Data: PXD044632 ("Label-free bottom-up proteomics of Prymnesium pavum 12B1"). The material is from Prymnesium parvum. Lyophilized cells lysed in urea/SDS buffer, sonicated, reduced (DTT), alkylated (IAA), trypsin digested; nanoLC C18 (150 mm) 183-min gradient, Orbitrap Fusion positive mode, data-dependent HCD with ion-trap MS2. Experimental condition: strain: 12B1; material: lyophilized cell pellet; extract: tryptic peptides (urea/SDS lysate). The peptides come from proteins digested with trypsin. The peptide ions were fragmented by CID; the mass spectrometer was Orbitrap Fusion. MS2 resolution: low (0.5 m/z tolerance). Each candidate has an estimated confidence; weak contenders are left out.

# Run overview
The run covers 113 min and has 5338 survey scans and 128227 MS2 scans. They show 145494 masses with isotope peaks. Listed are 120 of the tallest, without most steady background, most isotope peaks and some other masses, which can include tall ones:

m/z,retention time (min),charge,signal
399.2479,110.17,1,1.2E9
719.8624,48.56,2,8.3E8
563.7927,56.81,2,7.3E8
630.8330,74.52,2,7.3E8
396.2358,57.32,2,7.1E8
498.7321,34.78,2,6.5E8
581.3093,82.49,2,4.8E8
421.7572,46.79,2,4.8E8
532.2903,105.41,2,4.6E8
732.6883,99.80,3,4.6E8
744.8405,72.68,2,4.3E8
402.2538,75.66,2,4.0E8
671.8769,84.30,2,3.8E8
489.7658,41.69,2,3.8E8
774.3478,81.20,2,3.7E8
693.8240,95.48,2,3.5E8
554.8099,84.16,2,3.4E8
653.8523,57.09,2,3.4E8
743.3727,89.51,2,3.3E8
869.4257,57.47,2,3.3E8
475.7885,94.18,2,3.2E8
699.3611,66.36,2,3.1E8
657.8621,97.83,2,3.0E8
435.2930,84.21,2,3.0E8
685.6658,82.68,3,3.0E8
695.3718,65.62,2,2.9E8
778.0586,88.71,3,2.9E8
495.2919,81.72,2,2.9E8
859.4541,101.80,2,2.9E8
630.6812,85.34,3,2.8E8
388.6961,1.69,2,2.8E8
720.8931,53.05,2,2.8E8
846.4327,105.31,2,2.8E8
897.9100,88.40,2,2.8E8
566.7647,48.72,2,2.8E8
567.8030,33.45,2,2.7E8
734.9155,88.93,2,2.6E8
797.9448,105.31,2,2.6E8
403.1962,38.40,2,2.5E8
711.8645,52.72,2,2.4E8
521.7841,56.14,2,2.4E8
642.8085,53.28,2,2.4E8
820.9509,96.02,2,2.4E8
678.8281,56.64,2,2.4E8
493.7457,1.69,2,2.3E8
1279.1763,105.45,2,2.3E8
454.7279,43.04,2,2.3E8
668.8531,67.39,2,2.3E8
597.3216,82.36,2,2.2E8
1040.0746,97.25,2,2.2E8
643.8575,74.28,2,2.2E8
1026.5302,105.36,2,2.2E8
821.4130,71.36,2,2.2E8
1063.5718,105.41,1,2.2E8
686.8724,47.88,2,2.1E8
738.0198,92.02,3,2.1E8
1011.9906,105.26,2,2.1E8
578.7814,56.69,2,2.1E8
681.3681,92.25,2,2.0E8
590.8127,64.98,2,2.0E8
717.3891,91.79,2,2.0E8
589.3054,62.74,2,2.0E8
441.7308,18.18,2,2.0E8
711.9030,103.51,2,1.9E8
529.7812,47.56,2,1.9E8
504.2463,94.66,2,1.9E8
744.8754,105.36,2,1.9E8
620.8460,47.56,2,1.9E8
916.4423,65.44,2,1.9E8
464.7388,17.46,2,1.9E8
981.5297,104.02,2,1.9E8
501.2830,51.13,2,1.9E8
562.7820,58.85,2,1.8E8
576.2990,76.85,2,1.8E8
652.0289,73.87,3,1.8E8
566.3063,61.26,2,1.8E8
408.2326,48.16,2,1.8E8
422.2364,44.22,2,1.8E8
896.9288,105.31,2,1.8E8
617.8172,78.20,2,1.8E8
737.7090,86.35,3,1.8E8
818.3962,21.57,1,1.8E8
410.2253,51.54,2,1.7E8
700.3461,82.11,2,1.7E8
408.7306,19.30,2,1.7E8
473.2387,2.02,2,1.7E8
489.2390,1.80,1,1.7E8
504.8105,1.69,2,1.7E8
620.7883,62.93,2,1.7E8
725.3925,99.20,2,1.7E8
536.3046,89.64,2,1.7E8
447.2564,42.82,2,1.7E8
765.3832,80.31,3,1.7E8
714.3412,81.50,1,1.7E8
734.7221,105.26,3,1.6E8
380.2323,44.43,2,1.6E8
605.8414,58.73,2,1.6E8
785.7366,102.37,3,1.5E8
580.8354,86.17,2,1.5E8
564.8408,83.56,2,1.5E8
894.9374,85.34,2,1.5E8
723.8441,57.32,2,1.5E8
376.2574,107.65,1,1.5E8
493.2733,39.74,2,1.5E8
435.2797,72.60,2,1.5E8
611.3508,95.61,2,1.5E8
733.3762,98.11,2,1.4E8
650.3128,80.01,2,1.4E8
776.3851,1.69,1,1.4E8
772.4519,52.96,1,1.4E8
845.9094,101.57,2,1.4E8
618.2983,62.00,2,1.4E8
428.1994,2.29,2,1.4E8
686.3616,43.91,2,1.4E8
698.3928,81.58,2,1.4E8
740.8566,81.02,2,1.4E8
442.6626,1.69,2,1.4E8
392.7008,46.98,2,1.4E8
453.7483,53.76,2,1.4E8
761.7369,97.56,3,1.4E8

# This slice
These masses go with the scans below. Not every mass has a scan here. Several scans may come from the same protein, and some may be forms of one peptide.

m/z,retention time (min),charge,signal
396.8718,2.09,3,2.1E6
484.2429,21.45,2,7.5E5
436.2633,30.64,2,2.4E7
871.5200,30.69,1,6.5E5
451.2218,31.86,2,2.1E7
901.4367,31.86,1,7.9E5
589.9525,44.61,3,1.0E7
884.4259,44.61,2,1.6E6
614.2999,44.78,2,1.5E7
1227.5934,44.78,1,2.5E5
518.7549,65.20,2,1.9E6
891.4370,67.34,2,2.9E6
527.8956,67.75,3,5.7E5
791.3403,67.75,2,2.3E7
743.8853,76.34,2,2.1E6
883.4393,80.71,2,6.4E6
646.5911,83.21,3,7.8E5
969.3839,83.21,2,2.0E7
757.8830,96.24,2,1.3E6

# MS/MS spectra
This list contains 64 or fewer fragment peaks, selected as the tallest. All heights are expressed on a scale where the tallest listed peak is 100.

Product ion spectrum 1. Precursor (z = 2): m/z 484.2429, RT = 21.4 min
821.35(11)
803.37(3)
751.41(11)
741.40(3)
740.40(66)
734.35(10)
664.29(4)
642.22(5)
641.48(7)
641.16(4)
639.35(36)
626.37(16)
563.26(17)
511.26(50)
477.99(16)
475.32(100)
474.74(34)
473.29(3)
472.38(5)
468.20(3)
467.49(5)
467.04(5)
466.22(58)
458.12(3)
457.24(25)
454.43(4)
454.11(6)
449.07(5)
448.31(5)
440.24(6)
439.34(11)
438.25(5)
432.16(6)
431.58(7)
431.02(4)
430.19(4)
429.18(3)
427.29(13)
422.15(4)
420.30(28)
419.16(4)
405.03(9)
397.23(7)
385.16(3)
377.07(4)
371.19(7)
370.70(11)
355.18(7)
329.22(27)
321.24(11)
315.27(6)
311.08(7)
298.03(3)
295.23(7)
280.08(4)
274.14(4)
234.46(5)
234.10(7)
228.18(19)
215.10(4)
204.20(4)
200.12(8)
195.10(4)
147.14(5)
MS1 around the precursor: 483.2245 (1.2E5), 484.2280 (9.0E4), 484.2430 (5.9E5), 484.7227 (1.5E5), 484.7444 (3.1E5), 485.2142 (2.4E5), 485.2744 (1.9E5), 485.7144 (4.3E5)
Peptide candidates:
1) GGITQGGYSK (99%)
Protein: Enoyl reductase (ER) domain-containing protein (AB1Y20_020016, A0AB34JWU6)
Fragment assignments: 475.32 precursor-H2O++, 740.40 y7, 511.26 y5, 639.35 y6, 329.22 b4, 457.24 b5, 228.18 b3, 427.29 y8++, 370.70 y7++, 821.35 b9, 439.34 b5-H2O, 734.35 b8, 200.12 a3, 234.10 y2, 397.23 y3, 147.14 y1, 803.37 b9-H2O, 741.40 y7 iso1, 458.12 b5 iso1

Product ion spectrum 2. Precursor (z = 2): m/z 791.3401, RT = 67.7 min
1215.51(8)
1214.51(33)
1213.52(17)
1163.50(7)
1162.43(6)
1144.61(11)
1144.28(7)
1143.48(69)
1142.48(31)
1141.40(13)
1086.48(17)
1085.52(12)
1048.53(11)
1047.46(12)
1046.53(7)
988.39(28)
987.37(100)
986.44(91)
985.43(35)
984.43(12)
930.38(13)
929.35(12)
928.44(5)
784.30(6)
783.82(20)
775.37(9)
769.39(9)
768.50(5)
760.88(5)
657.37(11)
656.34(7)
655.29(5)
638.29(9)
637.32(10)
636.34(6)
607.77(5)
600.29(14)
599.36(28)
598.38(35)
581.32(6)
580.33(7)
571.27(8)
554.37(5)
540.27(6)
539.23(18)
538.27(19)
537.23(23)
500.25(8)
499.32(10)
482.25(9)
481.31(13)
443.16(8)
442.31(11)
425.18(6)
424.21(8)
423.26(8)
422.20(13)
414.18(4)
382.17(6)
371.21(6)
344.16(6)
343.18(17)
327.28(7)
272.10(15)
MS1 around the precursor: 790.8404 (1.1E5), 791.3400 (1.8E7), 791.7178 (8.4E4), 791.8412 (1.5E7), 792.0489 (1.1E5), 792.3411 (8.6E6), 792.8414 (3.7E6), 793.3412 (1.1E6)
Peptide candidates:
1) VGDVAGVGC[+57.0215]MVDSC[+57.0215]R (99%)
Protein: Enoyl reductase (ER) domain-containing protein (AB1Y20_020016, A0AB34JWU6)
Fragment assignments: 598.38 b7, 1142.48 b12-H2O, 537.23 y4, 343.18 a4, 272.10 b3, 422.20 y3, 481.31 b6-H2O, 984.43 y8, 442.31 b5, 499.32 b6, 637.32 b8-H2O, 424.21 b5-H2O, 580.33 b7-H2O, 636.34 y5, 371.21 b4, 655.29 b8, 928.44 b10-H2O, 414.18 a5

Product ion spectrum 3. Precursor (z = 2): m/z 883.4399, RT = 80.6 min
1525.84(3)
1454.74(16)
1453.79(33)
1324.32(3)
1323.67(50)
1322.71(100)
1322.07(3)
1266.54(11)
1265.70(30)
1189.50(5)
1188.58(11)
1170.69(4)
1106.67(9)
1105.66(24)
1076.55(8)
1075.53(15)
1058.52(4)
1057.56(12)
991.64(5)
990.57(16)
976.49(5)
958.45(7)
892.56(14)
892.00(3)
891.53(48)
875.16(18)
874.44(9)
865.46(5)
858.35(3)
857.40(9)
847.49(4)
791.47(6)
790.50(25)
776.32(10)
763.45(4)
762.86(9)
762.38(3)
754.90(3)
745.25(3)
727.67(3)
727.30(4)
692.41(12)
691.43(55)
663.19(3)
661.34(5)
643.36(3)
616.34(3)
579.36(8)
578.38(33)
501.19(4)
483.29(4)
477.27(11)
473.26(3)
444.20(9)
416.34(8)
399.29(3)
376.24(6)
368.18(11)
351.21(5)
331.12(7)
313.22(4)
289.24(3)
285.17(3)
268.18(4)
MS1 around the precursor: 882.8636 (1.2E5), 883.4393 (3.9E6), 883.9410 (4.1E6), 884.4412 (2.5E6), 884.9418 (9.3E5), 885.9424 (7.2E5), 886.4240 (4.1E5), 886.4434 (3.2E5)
Peptide candidates:
1) IGAAMGC[+57.0215]DVTVLTTSAAK (99%)
Protein: Enoyl reductase (ER) domain-containing protein (AB1Y20_020016, A0AB34JWU6)
Fragment assignments: 1322.71 y13, 691.43 y7, 1323.67 y13 iso1, 891.53 y9, 1453.79 y14, 578.38 y6, 1265.70 y12, 790.50 y8, 1105.66 y11, 990.57 y10, 1454.74 y14 iso1, 1075.53 b11, 1057.56 b11-H2O, 692.41 y7 iso1, 477.27 y5, 1266.54 y12 iso1, 1188.58 b12, 776.32 b8, 444.20 b5, 1106.67 y11 iso1, 762.86 y15++, 874.44 precursor-H2O++, 857.40 b9-H2O, 1076.55 b11 iso1, 416.34 a5, 579.36 y6 iso1, 958.45 b10-H2O, 376.24 y4, 791.47 y8 iso1, 1189.50 b12 iso1, 976.49 b10, 991.64 y10 iso1, 661.34 b7, 847.49 a9, 483.29 b6-H2O, 501.19 b6, 1170.69 b12-H2O, 727.30 y14++, 313.22 b4, 289.24 y3, 473.26 a6, 285.17 a4, 858.35 b9-H2O iso1, 643.36 b7-H2O

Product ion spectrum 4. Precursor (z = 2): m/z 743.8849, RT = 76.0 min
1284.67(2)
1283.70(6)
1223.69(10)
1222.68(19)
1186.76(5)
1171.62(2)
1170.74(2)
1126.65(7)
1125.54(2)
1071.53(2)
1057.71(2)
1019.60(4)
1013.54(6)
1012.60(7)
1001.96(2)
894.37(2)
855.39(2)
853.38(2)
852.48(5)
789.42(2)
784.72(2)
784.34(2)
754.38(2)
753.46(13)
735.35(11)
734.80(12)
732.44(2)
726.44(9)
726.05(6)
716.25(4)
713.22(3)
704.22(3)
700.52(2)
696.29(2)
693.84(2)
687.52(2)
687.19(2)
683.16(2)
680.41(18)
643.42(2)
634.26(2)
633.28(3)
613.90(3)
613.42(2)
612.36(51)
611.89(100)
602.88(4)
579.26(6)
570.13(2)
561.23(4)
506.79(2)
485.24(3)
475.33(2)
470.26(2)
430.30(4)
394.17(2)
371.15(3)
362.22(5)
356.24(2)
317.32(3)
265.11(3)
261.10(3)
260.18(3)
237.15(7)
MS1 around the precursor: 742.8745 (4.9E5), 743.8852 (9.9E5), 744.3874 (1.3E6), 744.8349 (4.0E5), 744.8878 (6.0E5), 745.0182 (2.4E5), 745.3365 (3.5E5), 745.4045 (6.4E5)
Peptide candidates:
1) TYPLC[+57.0215]VGHEILGK (99%)
Protein: Enoyl reductase (ER) domain-containing protein (AB1Y20_020016, A0AB34JWU6)
Fragment assignments: 611.89 y11++, 1222.68 y11, 753.46 y7, 734.80 precursor-H2O++, 1223.69 y11 iso1, 237.15 a2, 1012.60 y9, 1283.70 b11, 852.48 y8, 362.22 b3, 430.30 y4, 317.32 y3, 265.11 b2, 475.33 b4, 506.79 y9++, 1170.74 b10, 1284.67 b11 iso1, 754.38 y7 iso1, 853.38 y8 iso1

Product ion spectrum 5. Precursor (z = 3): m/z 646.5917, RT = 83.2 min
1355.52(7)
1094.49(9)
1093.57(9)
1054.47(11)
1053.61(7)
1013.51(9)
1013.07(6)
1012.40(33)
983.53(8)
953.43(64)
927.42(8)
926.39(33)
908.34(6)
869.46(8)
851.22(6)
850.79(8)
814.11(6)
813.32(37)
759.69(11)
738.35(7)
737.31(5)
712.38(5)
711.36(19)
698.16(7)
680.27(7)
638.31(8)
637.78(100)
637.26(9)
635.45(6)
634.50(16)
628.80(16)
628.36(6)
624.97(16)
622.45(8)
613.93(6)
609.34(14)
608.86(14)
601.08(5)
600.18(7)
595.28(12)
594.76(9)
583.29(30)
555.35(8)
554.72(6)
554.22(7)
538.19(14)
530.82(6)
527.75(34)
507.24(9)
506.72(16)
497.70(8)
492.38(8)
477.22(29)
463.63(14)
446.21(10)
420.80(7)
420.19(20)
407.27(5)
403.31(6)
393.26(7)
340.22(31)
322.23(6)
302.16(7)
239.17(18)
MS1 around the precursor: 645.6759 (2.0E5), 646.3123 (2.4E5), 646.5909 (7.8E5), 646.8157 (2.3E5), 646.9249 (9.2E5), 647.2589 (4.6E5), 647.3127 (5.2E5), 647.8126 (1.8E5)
Peptide candidates:
1) TC[+57.0215]EFC[+57.0215]DIGDEQYC[+57.0215]LK (99%)
Protein: Enoyl reductase (ER) domain-containing protein (AB1Y20_020016, A0AB34JWU6)
Fragment assignments: 813.32 b6, 1012.40 y8, 926.39 b7, 583.29 y4, 420.19 y3, 711.36 y5, 506.72 y8++, 463.63 b7++, 538.19 b4, 759.69 b12++, 492.38 b8++, 497.70 y8-H2O++, 927.42 b7 iso1, 554.22 y9-H2O++, 420.80 y6++, 1355.52 b11, 680.27 b5-H2O, 698.16 b5, 908.34 b7-H2O, 712.38 y5 iso1

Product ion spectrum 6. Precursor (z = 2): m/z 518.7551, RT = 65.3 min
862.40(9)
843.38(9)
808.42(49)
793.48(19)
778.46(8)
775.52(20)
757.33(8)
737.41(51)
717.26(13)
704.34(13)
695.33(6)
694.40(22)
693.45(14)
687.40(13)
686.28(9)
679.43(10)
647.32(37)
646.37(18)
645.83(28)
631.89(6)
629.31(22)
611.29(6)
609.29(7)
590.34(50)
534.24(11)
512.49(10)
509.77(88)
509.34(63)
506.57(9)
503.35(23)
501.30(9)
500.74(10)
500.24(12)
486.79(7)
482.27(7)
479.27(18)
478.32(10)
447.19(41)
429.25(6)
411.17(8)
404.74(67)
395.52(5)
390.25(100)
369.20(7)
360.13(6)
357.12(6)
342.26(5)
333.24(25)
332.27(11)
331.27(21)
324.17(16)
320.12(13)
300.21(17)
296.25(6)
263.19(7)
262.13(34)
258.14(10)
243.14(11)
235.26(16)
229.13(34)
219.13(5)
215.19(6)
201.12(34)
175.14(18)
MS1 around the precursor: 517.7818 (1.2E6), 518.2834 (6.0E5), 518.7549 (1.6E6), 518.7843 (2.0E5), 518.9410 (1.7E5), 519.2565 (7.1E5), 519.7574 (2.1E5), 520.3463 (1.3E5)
Peptide candidates:
1) DLAM[+15.9949]SLGASR (99%)
Protein: Enoyl reductase (ER) domain-containing protein (AB1Y20_020016, A0AB34JWU6)
Fragment assignments: 390.25 y4, 509.77 precursor-H2O++, 404.74 y8++, 737.41 y7, 590.34 y6, 808.42 y8, 447.19 b4, 647.32 b6, 201.12 a2, 229.13 b2, 262.13 y2, 333.24 y3, 503.35 y5, 629.31 b6-H2O, 775.52 b8, 175.14 y1, 300.21 b3, 704.34 b7, 534.24 b5, 686.28 b7-H2O, 862.40 b9, 757.33 b8-H2O, 369.20 y7++, 429.25 b4-H2O

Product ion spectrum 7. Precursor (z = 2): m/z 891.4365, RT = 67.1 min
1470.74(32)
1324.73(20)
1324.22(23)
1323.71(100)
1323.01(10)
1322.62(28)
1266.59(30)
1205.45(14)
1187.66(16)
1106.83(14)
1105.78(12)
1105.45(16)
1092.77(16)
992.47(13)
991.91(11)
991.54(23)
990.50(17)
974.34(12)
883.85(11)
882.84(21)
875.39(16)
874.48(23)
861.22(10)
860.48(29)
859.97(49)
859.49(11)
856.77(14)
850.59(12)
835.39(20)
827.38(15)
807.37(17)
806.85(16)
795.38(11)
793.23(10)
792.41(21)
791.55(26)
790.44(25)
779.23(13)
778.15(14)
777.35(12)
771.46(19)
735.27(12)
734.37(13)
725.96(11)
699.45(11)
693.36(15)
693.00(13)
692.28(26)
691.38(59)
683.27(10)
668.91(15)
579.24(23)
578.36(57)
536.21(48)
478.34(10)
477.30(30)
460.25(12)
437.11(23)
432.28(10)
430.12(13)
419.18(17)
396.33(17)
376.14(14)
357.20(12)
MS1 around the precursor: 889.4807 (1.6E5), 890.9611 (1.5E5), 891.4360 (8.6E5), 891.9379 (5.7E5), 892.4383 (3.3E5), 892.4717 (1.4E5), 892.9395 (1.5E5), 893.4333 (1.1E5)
Against scan 3, this peptide measures about 15.99 Da heavier. Recurring here: scan 3's y4, y5, y6, y7, y8, y10, y11 and y13. Moved by the same mass: that scan's b5 to 460.25.
Peptide candidates:
1) IGAAM[+15.9949]GC[+57.0215]DVTVLTTSAAK (99%)
Protein: Enoyl reductase (ER) domain-containing protein (AB1Y20_020016, A0AB34JWU6)
Fragment assignments: 691.38 y7, 578.36 y6, 477.30 y5, 1322.62 y13, 692.28 y7 iso1, 790.44 y8, 874.48 y9-NH3, 579.24 y6 iso1, 990.50 y10, 875.39 y9-NH3 iso1, 1105.45 y11, 376.14 y4, 974.34 b10-H2O, 460.25 b5, 432.28 a5, 478.34 y5 iso1

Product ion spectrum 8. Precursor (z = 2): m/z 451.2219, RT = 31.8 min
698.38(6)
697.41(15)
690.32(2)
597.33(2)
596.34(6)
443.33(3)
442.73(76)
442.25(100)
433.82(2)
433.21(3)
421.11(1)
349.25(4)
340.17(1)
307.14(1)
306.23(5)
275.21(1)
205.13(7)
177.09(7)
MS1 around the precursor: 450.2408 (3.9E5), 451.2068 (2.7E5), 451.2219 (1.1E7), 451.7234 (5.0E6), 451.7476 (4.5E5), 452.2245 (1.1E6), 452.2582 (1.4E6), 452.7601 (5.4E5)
Peptide candidates:
1) GFTGTYGAK (90%)
Protein: Enoyl reductase (ER) domain-containing protein (AB1Y20_020016, A0AB34JWU6)
Fragment assignments: 442.25 precursor-H2O++, 697.41 y7, 177.09 a2, 205.13 b2, 698.38 y7 iso1, 596.34 y6, 306.23 b3, 349.25 y7++, 597.33 y6 iso1, 275.21 y3

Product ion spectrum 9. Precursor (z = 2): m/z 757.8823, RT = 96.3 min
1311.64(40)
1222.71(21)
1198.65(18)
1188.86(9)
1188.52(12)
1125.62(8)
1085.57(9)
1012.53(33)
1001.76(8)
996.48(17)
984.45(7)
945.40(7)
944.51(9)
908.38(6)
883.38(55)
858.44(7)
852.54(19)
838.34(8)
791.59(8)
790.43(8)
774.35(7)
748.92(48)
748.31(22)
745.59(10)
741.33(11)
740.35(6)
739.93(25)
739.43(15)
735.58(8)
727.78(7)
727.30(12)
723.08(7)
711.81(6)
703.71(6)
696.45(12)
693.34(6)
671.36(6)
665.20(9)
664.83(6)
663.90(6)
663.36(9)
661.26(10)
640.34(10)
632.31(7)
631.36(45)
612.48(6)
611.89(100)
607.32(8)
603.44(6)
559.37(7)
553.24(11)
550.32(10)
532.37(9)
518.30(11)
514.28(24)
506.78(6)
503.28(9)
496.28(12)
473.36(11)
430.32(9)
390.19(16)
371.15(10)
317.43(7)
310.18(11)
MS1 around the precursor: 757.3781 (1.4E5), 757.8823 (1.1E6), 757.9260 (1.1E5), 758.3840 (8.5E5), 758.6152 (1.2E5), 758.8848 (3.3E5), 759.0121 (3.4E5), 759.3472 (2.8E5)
Relative to scan 4, this peptide measures about 27.99 Da heavier. The peaks in common include that scan's y3, y4, y8, y9, y9++, y11 and y11++. Moved by the same mass: scan 4's b3 to 390.19, b4 to 503.28, b10 to 1198.65, b11 to 1311.64.
Peptide candidates:
1) [+27.9949]-TYPLC[+57.0215]VGHEILGK (90%)
Protein: Enoyl reductase (ER) domain-containing protein (AB1Y20_020016, A0AB34JWU6)
Fragment assignments: 611.89 y11++, 748.92 precursor-H2O++, 1311.64 b11, 1012.53 y9, 1222.71 y11, 852.54 y8, 1198.65 b10, 390.19 b3, 696.45 y6, 663.36 b5, 430.32 y4, 503.28 b4, 1085.57 b9, 1125.62 y10, 317.43 y3, 559.37 y5, 693.34 y12++, 506.78 y9++

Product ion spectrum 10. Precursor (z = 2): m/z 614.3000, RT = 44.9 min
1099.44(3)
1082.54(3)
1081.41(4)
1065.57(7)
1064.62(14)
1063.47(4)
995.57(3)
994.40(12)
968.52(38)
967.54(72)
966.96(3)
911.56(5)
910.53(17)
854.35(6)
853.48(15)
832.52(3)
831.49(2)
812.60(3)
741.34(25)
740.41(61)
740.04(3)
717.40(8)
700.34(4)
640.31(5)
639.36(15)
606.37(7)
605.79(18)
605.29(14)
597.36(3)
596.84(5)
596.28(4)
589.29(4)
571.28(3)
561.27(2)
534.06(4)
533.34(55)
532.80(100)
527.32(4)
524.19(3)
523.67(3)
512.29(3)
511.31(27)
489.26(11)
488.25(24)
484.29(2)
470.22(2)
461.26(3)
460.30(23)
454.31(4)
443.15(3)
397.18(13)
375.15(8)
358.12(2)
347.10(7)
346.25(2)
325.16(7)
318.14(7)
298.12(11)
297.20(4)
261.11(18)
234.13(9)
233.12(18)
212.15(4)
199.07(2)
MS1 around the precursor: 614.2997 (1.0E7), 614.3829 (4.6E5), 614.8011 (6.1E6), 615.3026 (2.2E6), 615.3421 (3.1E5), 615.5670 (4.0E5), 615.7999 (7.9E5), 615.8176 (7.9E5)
Relative to scan 1, the neutral mass is about 260.11 Da heavier. Recurring here: scan 1's y3, y5, y6 and y7. Shifted by that mass: that scan's b3 to 488.25 (b5 here), b4 to 589.29 (b6 here), b5 to 717.40 (b7 here), b8 to 994.40 (b10 here), b9 to 1081.41 (b11 here).
Peptide candidates:
1) YPGGITQGGYSK (99%)
Protein: Enoyl reductase (ER) domain-containing protein (AB1Y20_020016, A0AB34JWU6)
Fragment assignments: 532.80 y11++, 967.54 y10, 740.41 y7, 968.52 y10 iso1, 511.31 y5, 741.34 y7 iso1, 488.25 b5, 460.30 a5, 261.11 b2, 233.12 a2, 910.53 y9, 853.48 y8, 639.36 y6, 1064.62 y11, 605.29 precursor-H2O++, 397.18 y3, 994.40 b10, 375.15 b4, 717.40 b7, 318.14 b3, 1065.57 y11 iso1, 854.35 y8 iso1, 911.56 y9 iso1, 640.31 y6 iso1, 454.31 y4, 1081.41 b11, 589.29 b6, 700.34 b7-NH3, 1063.47 b11-H2O, 571.28 b6-H2O, 512.29 y5 iso1, 1082.54 b11 iso1, 995.57 b10 iso1, 484.29 y10++, 831.49 b9, 470.22 b5-H2O

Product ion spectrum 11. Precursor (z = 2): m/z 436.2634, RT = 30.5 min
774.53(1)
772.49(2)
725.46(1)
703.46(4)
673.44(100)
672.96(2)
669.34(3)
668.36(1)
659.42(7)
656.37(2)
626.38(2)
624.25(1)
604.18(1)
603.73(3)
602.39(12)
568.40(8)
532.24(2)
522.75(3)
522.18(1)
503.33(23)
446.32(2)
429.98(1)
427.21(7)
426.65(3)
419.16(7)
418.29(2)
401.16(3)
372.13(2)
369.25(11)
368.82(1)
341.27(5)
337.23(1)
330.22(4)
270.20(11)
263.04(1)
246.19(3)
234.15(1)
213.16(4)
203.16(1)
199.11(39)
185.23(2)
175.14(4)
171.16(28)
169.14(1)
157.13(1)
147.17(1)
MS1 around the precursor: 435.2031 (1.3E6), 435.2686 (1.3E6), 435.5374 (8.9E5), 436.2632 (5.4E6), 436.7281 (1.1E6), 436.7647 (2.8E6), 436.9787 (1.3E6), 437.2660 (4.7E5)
Peptide candidates:
1) VVAVGAEVK (99%)
Protein: Enoyl reductase (ER) domain-containing protein (AB1Y20_020016, A0AB34JWU6)
Fragment assignments: 673.44 y7, 199.11 b2, 171.16 a2, 503.33 y5, 602.39 y6, 369.25 b4, 270.20 b3, 427.21 precursor-H2O++, 341.27 a4, 246.19 y2, 772.49 y8, 626.38 b7, 725.46 b8, 147.17 y1

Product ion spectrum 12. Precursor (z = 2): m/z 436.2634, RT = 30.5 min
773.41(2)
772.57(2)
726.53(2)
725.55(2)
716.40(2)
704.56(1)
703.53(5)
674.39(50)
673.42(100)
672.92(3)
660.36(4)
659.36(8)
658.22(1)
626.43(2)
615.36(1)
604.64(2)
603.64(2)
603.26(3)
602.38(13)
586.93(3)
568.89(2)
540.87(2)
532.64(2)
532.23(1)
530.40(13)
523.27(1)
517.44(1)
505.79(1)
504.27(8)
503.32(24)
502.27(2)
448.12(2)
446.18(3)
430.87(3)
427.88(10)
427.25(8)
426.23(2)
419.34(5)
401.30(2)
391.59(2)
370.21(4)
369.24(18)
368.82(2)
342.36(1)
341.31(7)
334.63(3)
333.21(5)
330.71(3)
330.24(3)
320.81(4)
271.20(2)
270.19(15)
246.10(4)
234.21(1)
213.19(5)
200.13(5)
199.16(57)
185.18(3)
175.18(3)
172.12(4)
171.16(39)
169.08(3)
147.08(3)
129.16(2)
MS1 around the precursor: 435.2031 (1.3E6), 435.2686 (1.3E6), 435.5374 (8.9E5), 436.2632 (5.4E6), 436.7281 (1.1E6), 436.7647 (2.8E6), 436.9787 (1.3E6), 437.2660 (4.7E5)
The same precursor as scan 11 and at about the same time. Shared peaks include that scan's b7, b8, y1, y2, y5, y6, y7 and y8.
Peptide candidates:
1) VVAVGAEVK (99%)
Protein: Enoyl reductase (ER) domain-containing protein (AB1Y20_020016, A0AB34JWU6)
Fragment assignments: 673.42 y7, 199.16 b2, 674.39 y7 iso1, 171.16 a2, 503.32 y5, 369.24 b4, 270.19 b3, 602.38 y6, 504.27 y5 iso1, 427.25 precursor-H2O++, 341.31 a4, 246.10 y2, 370.21 b4 iso1, 603.26 y6 iso1, 446.18 y4, 147.08 y1, 426.23 b5, 626.43 b7, 725.55 b8, 772.57 y8

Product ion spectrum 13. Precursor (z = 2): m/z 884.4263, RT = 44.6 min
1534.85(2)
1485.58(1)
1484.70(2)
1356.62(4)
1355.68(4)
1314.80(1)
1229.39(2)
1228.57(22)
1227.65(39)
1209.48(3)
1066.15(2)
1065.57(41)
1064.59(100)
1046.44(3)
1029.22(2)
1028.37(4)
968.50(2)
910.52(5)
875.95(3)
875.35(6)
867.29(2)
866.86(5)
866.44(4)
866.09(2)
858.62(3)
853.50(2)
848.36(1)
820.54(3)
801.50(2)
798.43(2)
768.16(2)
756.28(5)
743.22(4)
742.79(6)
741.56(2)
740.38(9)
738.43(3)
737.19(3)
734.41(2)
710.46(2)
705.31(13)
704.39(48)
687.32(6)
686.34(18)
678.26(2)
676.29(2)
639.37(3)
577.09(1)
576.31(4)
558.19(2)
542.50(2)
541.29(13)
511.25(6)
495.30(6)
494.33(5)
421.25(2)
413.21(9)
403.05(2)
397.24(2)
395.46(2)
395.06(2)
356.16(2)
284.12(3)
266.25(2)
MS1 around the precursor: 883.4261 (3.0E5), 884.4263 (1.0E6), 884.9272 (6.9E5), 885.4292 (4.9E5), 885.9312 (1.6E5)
Against scan 10, the neutral mass is about 540.25 Da heavier. The peaks in common include that scan's y3, y5, y6, y7, y9 and y11. Shifted by that mass: that scan's b3 to 858.62 (b8 here), b10 to 1534.85 (b15 here).
Peptide candidates:
1) GPEEKYPGGITQGGYSK (99%)
Protein: Enoyl reductase (ER) domain-containing protein (AB1Y20_020016, A0AB34JWU6)
Fragment assignments: 1064.59 y11, 704.39 b6, 1065.57 y11 iso1, 1227.65 y12, 1228.57 y12 iso1, 686.34 b6-H2O, 541.29 b5, 705.31 b6 iso1, 413.21 b4, 740.38 y7, 511.25 y5, 494.33 y5-NH3, 910.52 y9, 1356.62 y13 iso1, 1355.68 y13, 284.12 b3, 639.37 y6, 858.62 b8, 1484.70 y14, 397.24 y3, 266.25 b3-H2O, 1534.85 b15, 395.06 b4-H2O, 741.56 y7 iso1, 1485.58 y14 iso1

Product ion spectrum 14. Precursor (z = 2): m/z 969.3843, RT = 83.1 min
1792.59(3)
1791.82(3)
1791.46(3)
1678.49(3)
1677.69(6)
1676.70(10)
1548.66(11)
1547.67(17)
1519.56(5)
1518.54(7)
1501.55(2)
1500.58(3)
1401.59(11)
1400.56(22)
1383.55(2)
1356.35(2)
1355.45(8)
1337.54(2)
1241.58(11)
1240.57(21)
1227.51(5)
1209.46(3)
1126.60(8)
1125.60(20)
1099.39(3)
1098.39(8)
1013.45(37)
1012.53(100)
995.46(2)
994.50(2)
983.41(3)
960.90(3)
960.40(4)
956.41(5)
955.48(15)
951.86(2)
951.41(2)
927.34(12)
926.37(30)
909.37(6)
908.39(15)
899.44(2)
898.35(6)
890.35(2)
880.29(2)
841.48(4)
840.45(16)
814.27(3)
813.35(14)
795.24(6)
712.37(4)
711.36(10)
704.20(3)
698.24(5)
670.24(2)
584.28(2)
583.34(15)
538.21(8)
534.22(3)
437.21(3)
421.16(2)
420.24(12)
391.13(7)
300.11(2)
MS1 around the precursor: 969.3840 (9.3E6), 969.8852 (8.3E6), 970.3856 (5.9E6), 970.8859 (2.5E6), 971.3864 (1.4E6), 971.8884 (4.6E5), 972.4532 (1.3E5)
The same neutral mass as scan 5, in a different charge state and at about the same time. Recurring here: scan 5's b5, b6, b7, b11, y3, y4, y5 and y8.
Peptide candidates:
1) TC[+57.0215]EFC[+57.0215]DIGDEQYC[+57.0215]LK (99%)
Protein: Enoyl reductase (ER) domain-containing protein (AB1Y20_020016, A0AB34JWU6)
Fragment assignments: 1012.53 y8, 1013.45 y8 iso1, 926.37 b7, 1400.56 y11, 1240.57 y10, 1125.60 y9, 1547.67 y12, 840.45 y6, 908.39 b7-H2O, 583.34 y4, 955.48 y7, 813.35 b6, 927.34 b7 iso1, 420.24 y3, 1548.66 y12 iso1, 1241.58 y10 iso1, 1401.59 y11 iso1, 711.36 y5, 1676.70 y13, 538.21 b4, 1355.45 b11, 1098.39 b9, 1126.60 y9 iso1, 391.13 b3, 1518.54 b12, 898.35 a7, 795.24 b6-H2O, 1677.69 y13 iso1, 1227.51 b10, 956.41 y7 iso1, 1519.56 b12 iso1, 698.24 b5, 841.48 y6 iso1, 712.37 y5 iso1, 960.40 precursor-H2O++, 1500.58 b12-H2O, 983.41 b8, 1791.82 b14, 1099.39 b9 iso1, 814.27 b6 iso1, 1209.46 b10-H2O, 995.46 y8-NH3, 584.28 y4 iso1, 994.50 y8-H2O, 1337.54 b11-H2O, 1383.55 y11-NH3, 1356.35 b11 iso1, 670.24 a5, 421.16 y3 iso1

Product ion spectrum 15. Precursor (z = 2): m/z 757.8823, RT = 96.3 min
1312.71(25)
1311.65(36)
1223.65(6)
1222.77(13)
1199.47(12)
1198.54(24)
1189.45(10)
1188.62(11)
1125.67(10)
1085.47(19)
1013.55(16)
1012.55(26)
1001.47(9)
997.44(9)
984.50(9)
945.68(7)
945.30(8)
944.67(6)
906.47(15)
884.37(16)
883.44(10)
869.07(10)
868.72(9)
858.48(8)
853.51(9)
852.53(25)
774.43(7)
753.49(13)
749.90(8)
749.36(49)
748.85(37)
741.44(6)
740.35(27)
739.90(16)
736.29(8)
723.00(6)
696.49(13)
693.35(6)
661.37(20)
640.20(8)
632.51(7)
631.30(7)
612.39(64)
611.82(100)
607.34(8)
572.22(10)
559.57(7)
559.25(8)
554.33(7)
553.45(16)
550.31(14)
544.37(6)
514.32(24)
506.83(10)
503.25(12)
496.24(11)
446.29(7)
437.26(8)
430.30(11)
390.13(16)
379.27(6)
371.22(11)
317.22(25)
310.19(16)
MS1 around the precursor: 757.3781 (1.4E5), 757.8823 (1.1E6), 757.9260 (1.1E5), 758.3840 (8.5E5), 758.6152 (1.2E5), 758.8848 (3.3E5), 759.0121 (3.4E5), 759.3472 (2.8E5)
Same precursor as scan 9 and at about the same time. The peaks in common include that scan's y6, y8, y9, y9++, y10, y11, y11++ and y12++.
Peptide candidates:
1) [+27.9949]-TYPLC[+57.0215]VGHEILGK (90%)
Protein: Enoyl reductase (ER) domain-containing protein (AB1Y20_020016, A0AB34JWU6)
Fragment assignments: 611.82 y11++, 749.36 precursor-H2O++, 1311.65 b11, 1012.55 y9, 852.53 y8, 317.22 y3, 1312.71 b11 iso1, 1198.54 b10, 1085.47 b9, 390.13 b3, 1013.55 y9 iso1, 753.49 y7, 1222.77 y11, 696.49 y6, 503.25 b4, 1199.47 b10 iso1, 430.30 y4, 506.83 y9++, 1125.67 y10, 853.51 y8 iso1, 559.25 y5, 736.29 y7-NH3, 1223.65 y11 iso1, 693.35 y12++

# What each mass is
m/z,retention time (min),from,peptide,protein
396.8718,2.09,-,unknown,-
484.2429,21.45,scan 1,GGITQGGYSK,Enoyl reductase (ER) domain-containing protein (A0AB34JWU6)
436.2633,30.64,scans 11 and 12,VVAVGAEVK,Enoyl reductase (ER) domain-containing protein (A0AB34JWU6)
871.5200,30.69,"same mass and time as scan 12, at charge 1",VVAVGAEVK,Enoyl reductase (ER) domain-containing protein (A0AB34JWU6)
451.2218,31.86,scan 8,GFTGTYGAK,Enoyl reductase (ER) domain-containing protein (A0AB34JWU6)
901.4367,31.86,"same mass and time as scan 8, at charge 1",GFTGTYGAK,Enoyl reductase (ER) domain-containing protein (A0AB34JWU6)
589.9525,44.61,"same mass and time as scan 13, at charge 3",GPEEKYPGGITQGGYSK,Enoyl reductase (ER) domain-containing protein (A0AB34JWU6)
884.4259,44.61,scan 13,GPEEKYPGGITQGGYSK,Enoyl reductase (ER) domain-containing protein (A0AB34JWU6)
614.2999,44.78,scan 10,YPGGITQGGYSK,Enoyl reductase (ER) domain-containing protein (A0AB34JWU6)
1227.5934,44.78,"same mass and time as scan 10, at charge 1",YPGGITQGGYSK,Enoyl reductase (ER) domain-containing protein (A0AB34JWU6)
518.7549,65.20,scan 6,DLAM[+15.9949]SLGASR,Enoyl reductase (ER) domain-containing protein (A0AB34JWU6)
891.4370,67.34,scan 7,IGAAM[+15.9949]GC[+57.0215]DVTVLTTSAAK,Enoyl reductase (ER) domain-containing protein (A0AB34JWU6)
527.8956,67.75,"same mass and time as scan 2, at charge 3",VGDVAGVGC[+57.0215]MVDSC[+57.0215]R,Enoyl reductase (ER) domain-containing protein (A0AB34JWU6)
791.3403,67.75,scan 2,VGDVAGVGC[+57.0215]MVDSC[+57.0215]R,Enoyl reductase (ER) domain-containing protein (A0AB34JWU6)
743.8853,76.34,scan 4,TYPLC[+57.0215]VGHEILGK,Enoyl reductase (ER) domain-containing protein (A0AB34JWU6)
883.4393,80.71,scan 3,IGAAMGC[+57.0215]DVTVLTTSAAK,Enoyl reductase (ER) domain-containing protein (A0AB34JWU6)
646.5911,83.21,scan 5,TC[+57.0215]EFC[+57.0215]DIGDEQYC[+57.0215]LK,Enoyl reductase (ER) domain-containing protein (A0AB34JWU6)
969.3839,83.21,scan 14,TC[+57.0215]EFC[+57.0215]DIGDEQYC[+57.0215]LK,Enoyl reductase (ER) domain-containing protein (A0AB34JWU6)
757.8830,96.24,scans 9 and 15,[+27.9949]-TYPLC[+57.0215]VGHEILGK,Enoyl reductase (ER) domain-containing protein (A0AB34JWU6)

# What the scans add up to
- Scans 1, 2, 3, 4, 5, 6, 7, 8, 9, 10, 11, 12, 13, 14 and 15: 10 peptides of Enoyl reductase (ER) domain-containing protein (AB1Y20_020016, A0AB34JWU6). These scans cover residues 58-79, 83-138, 199-216 and 218-227 of its 357 residues.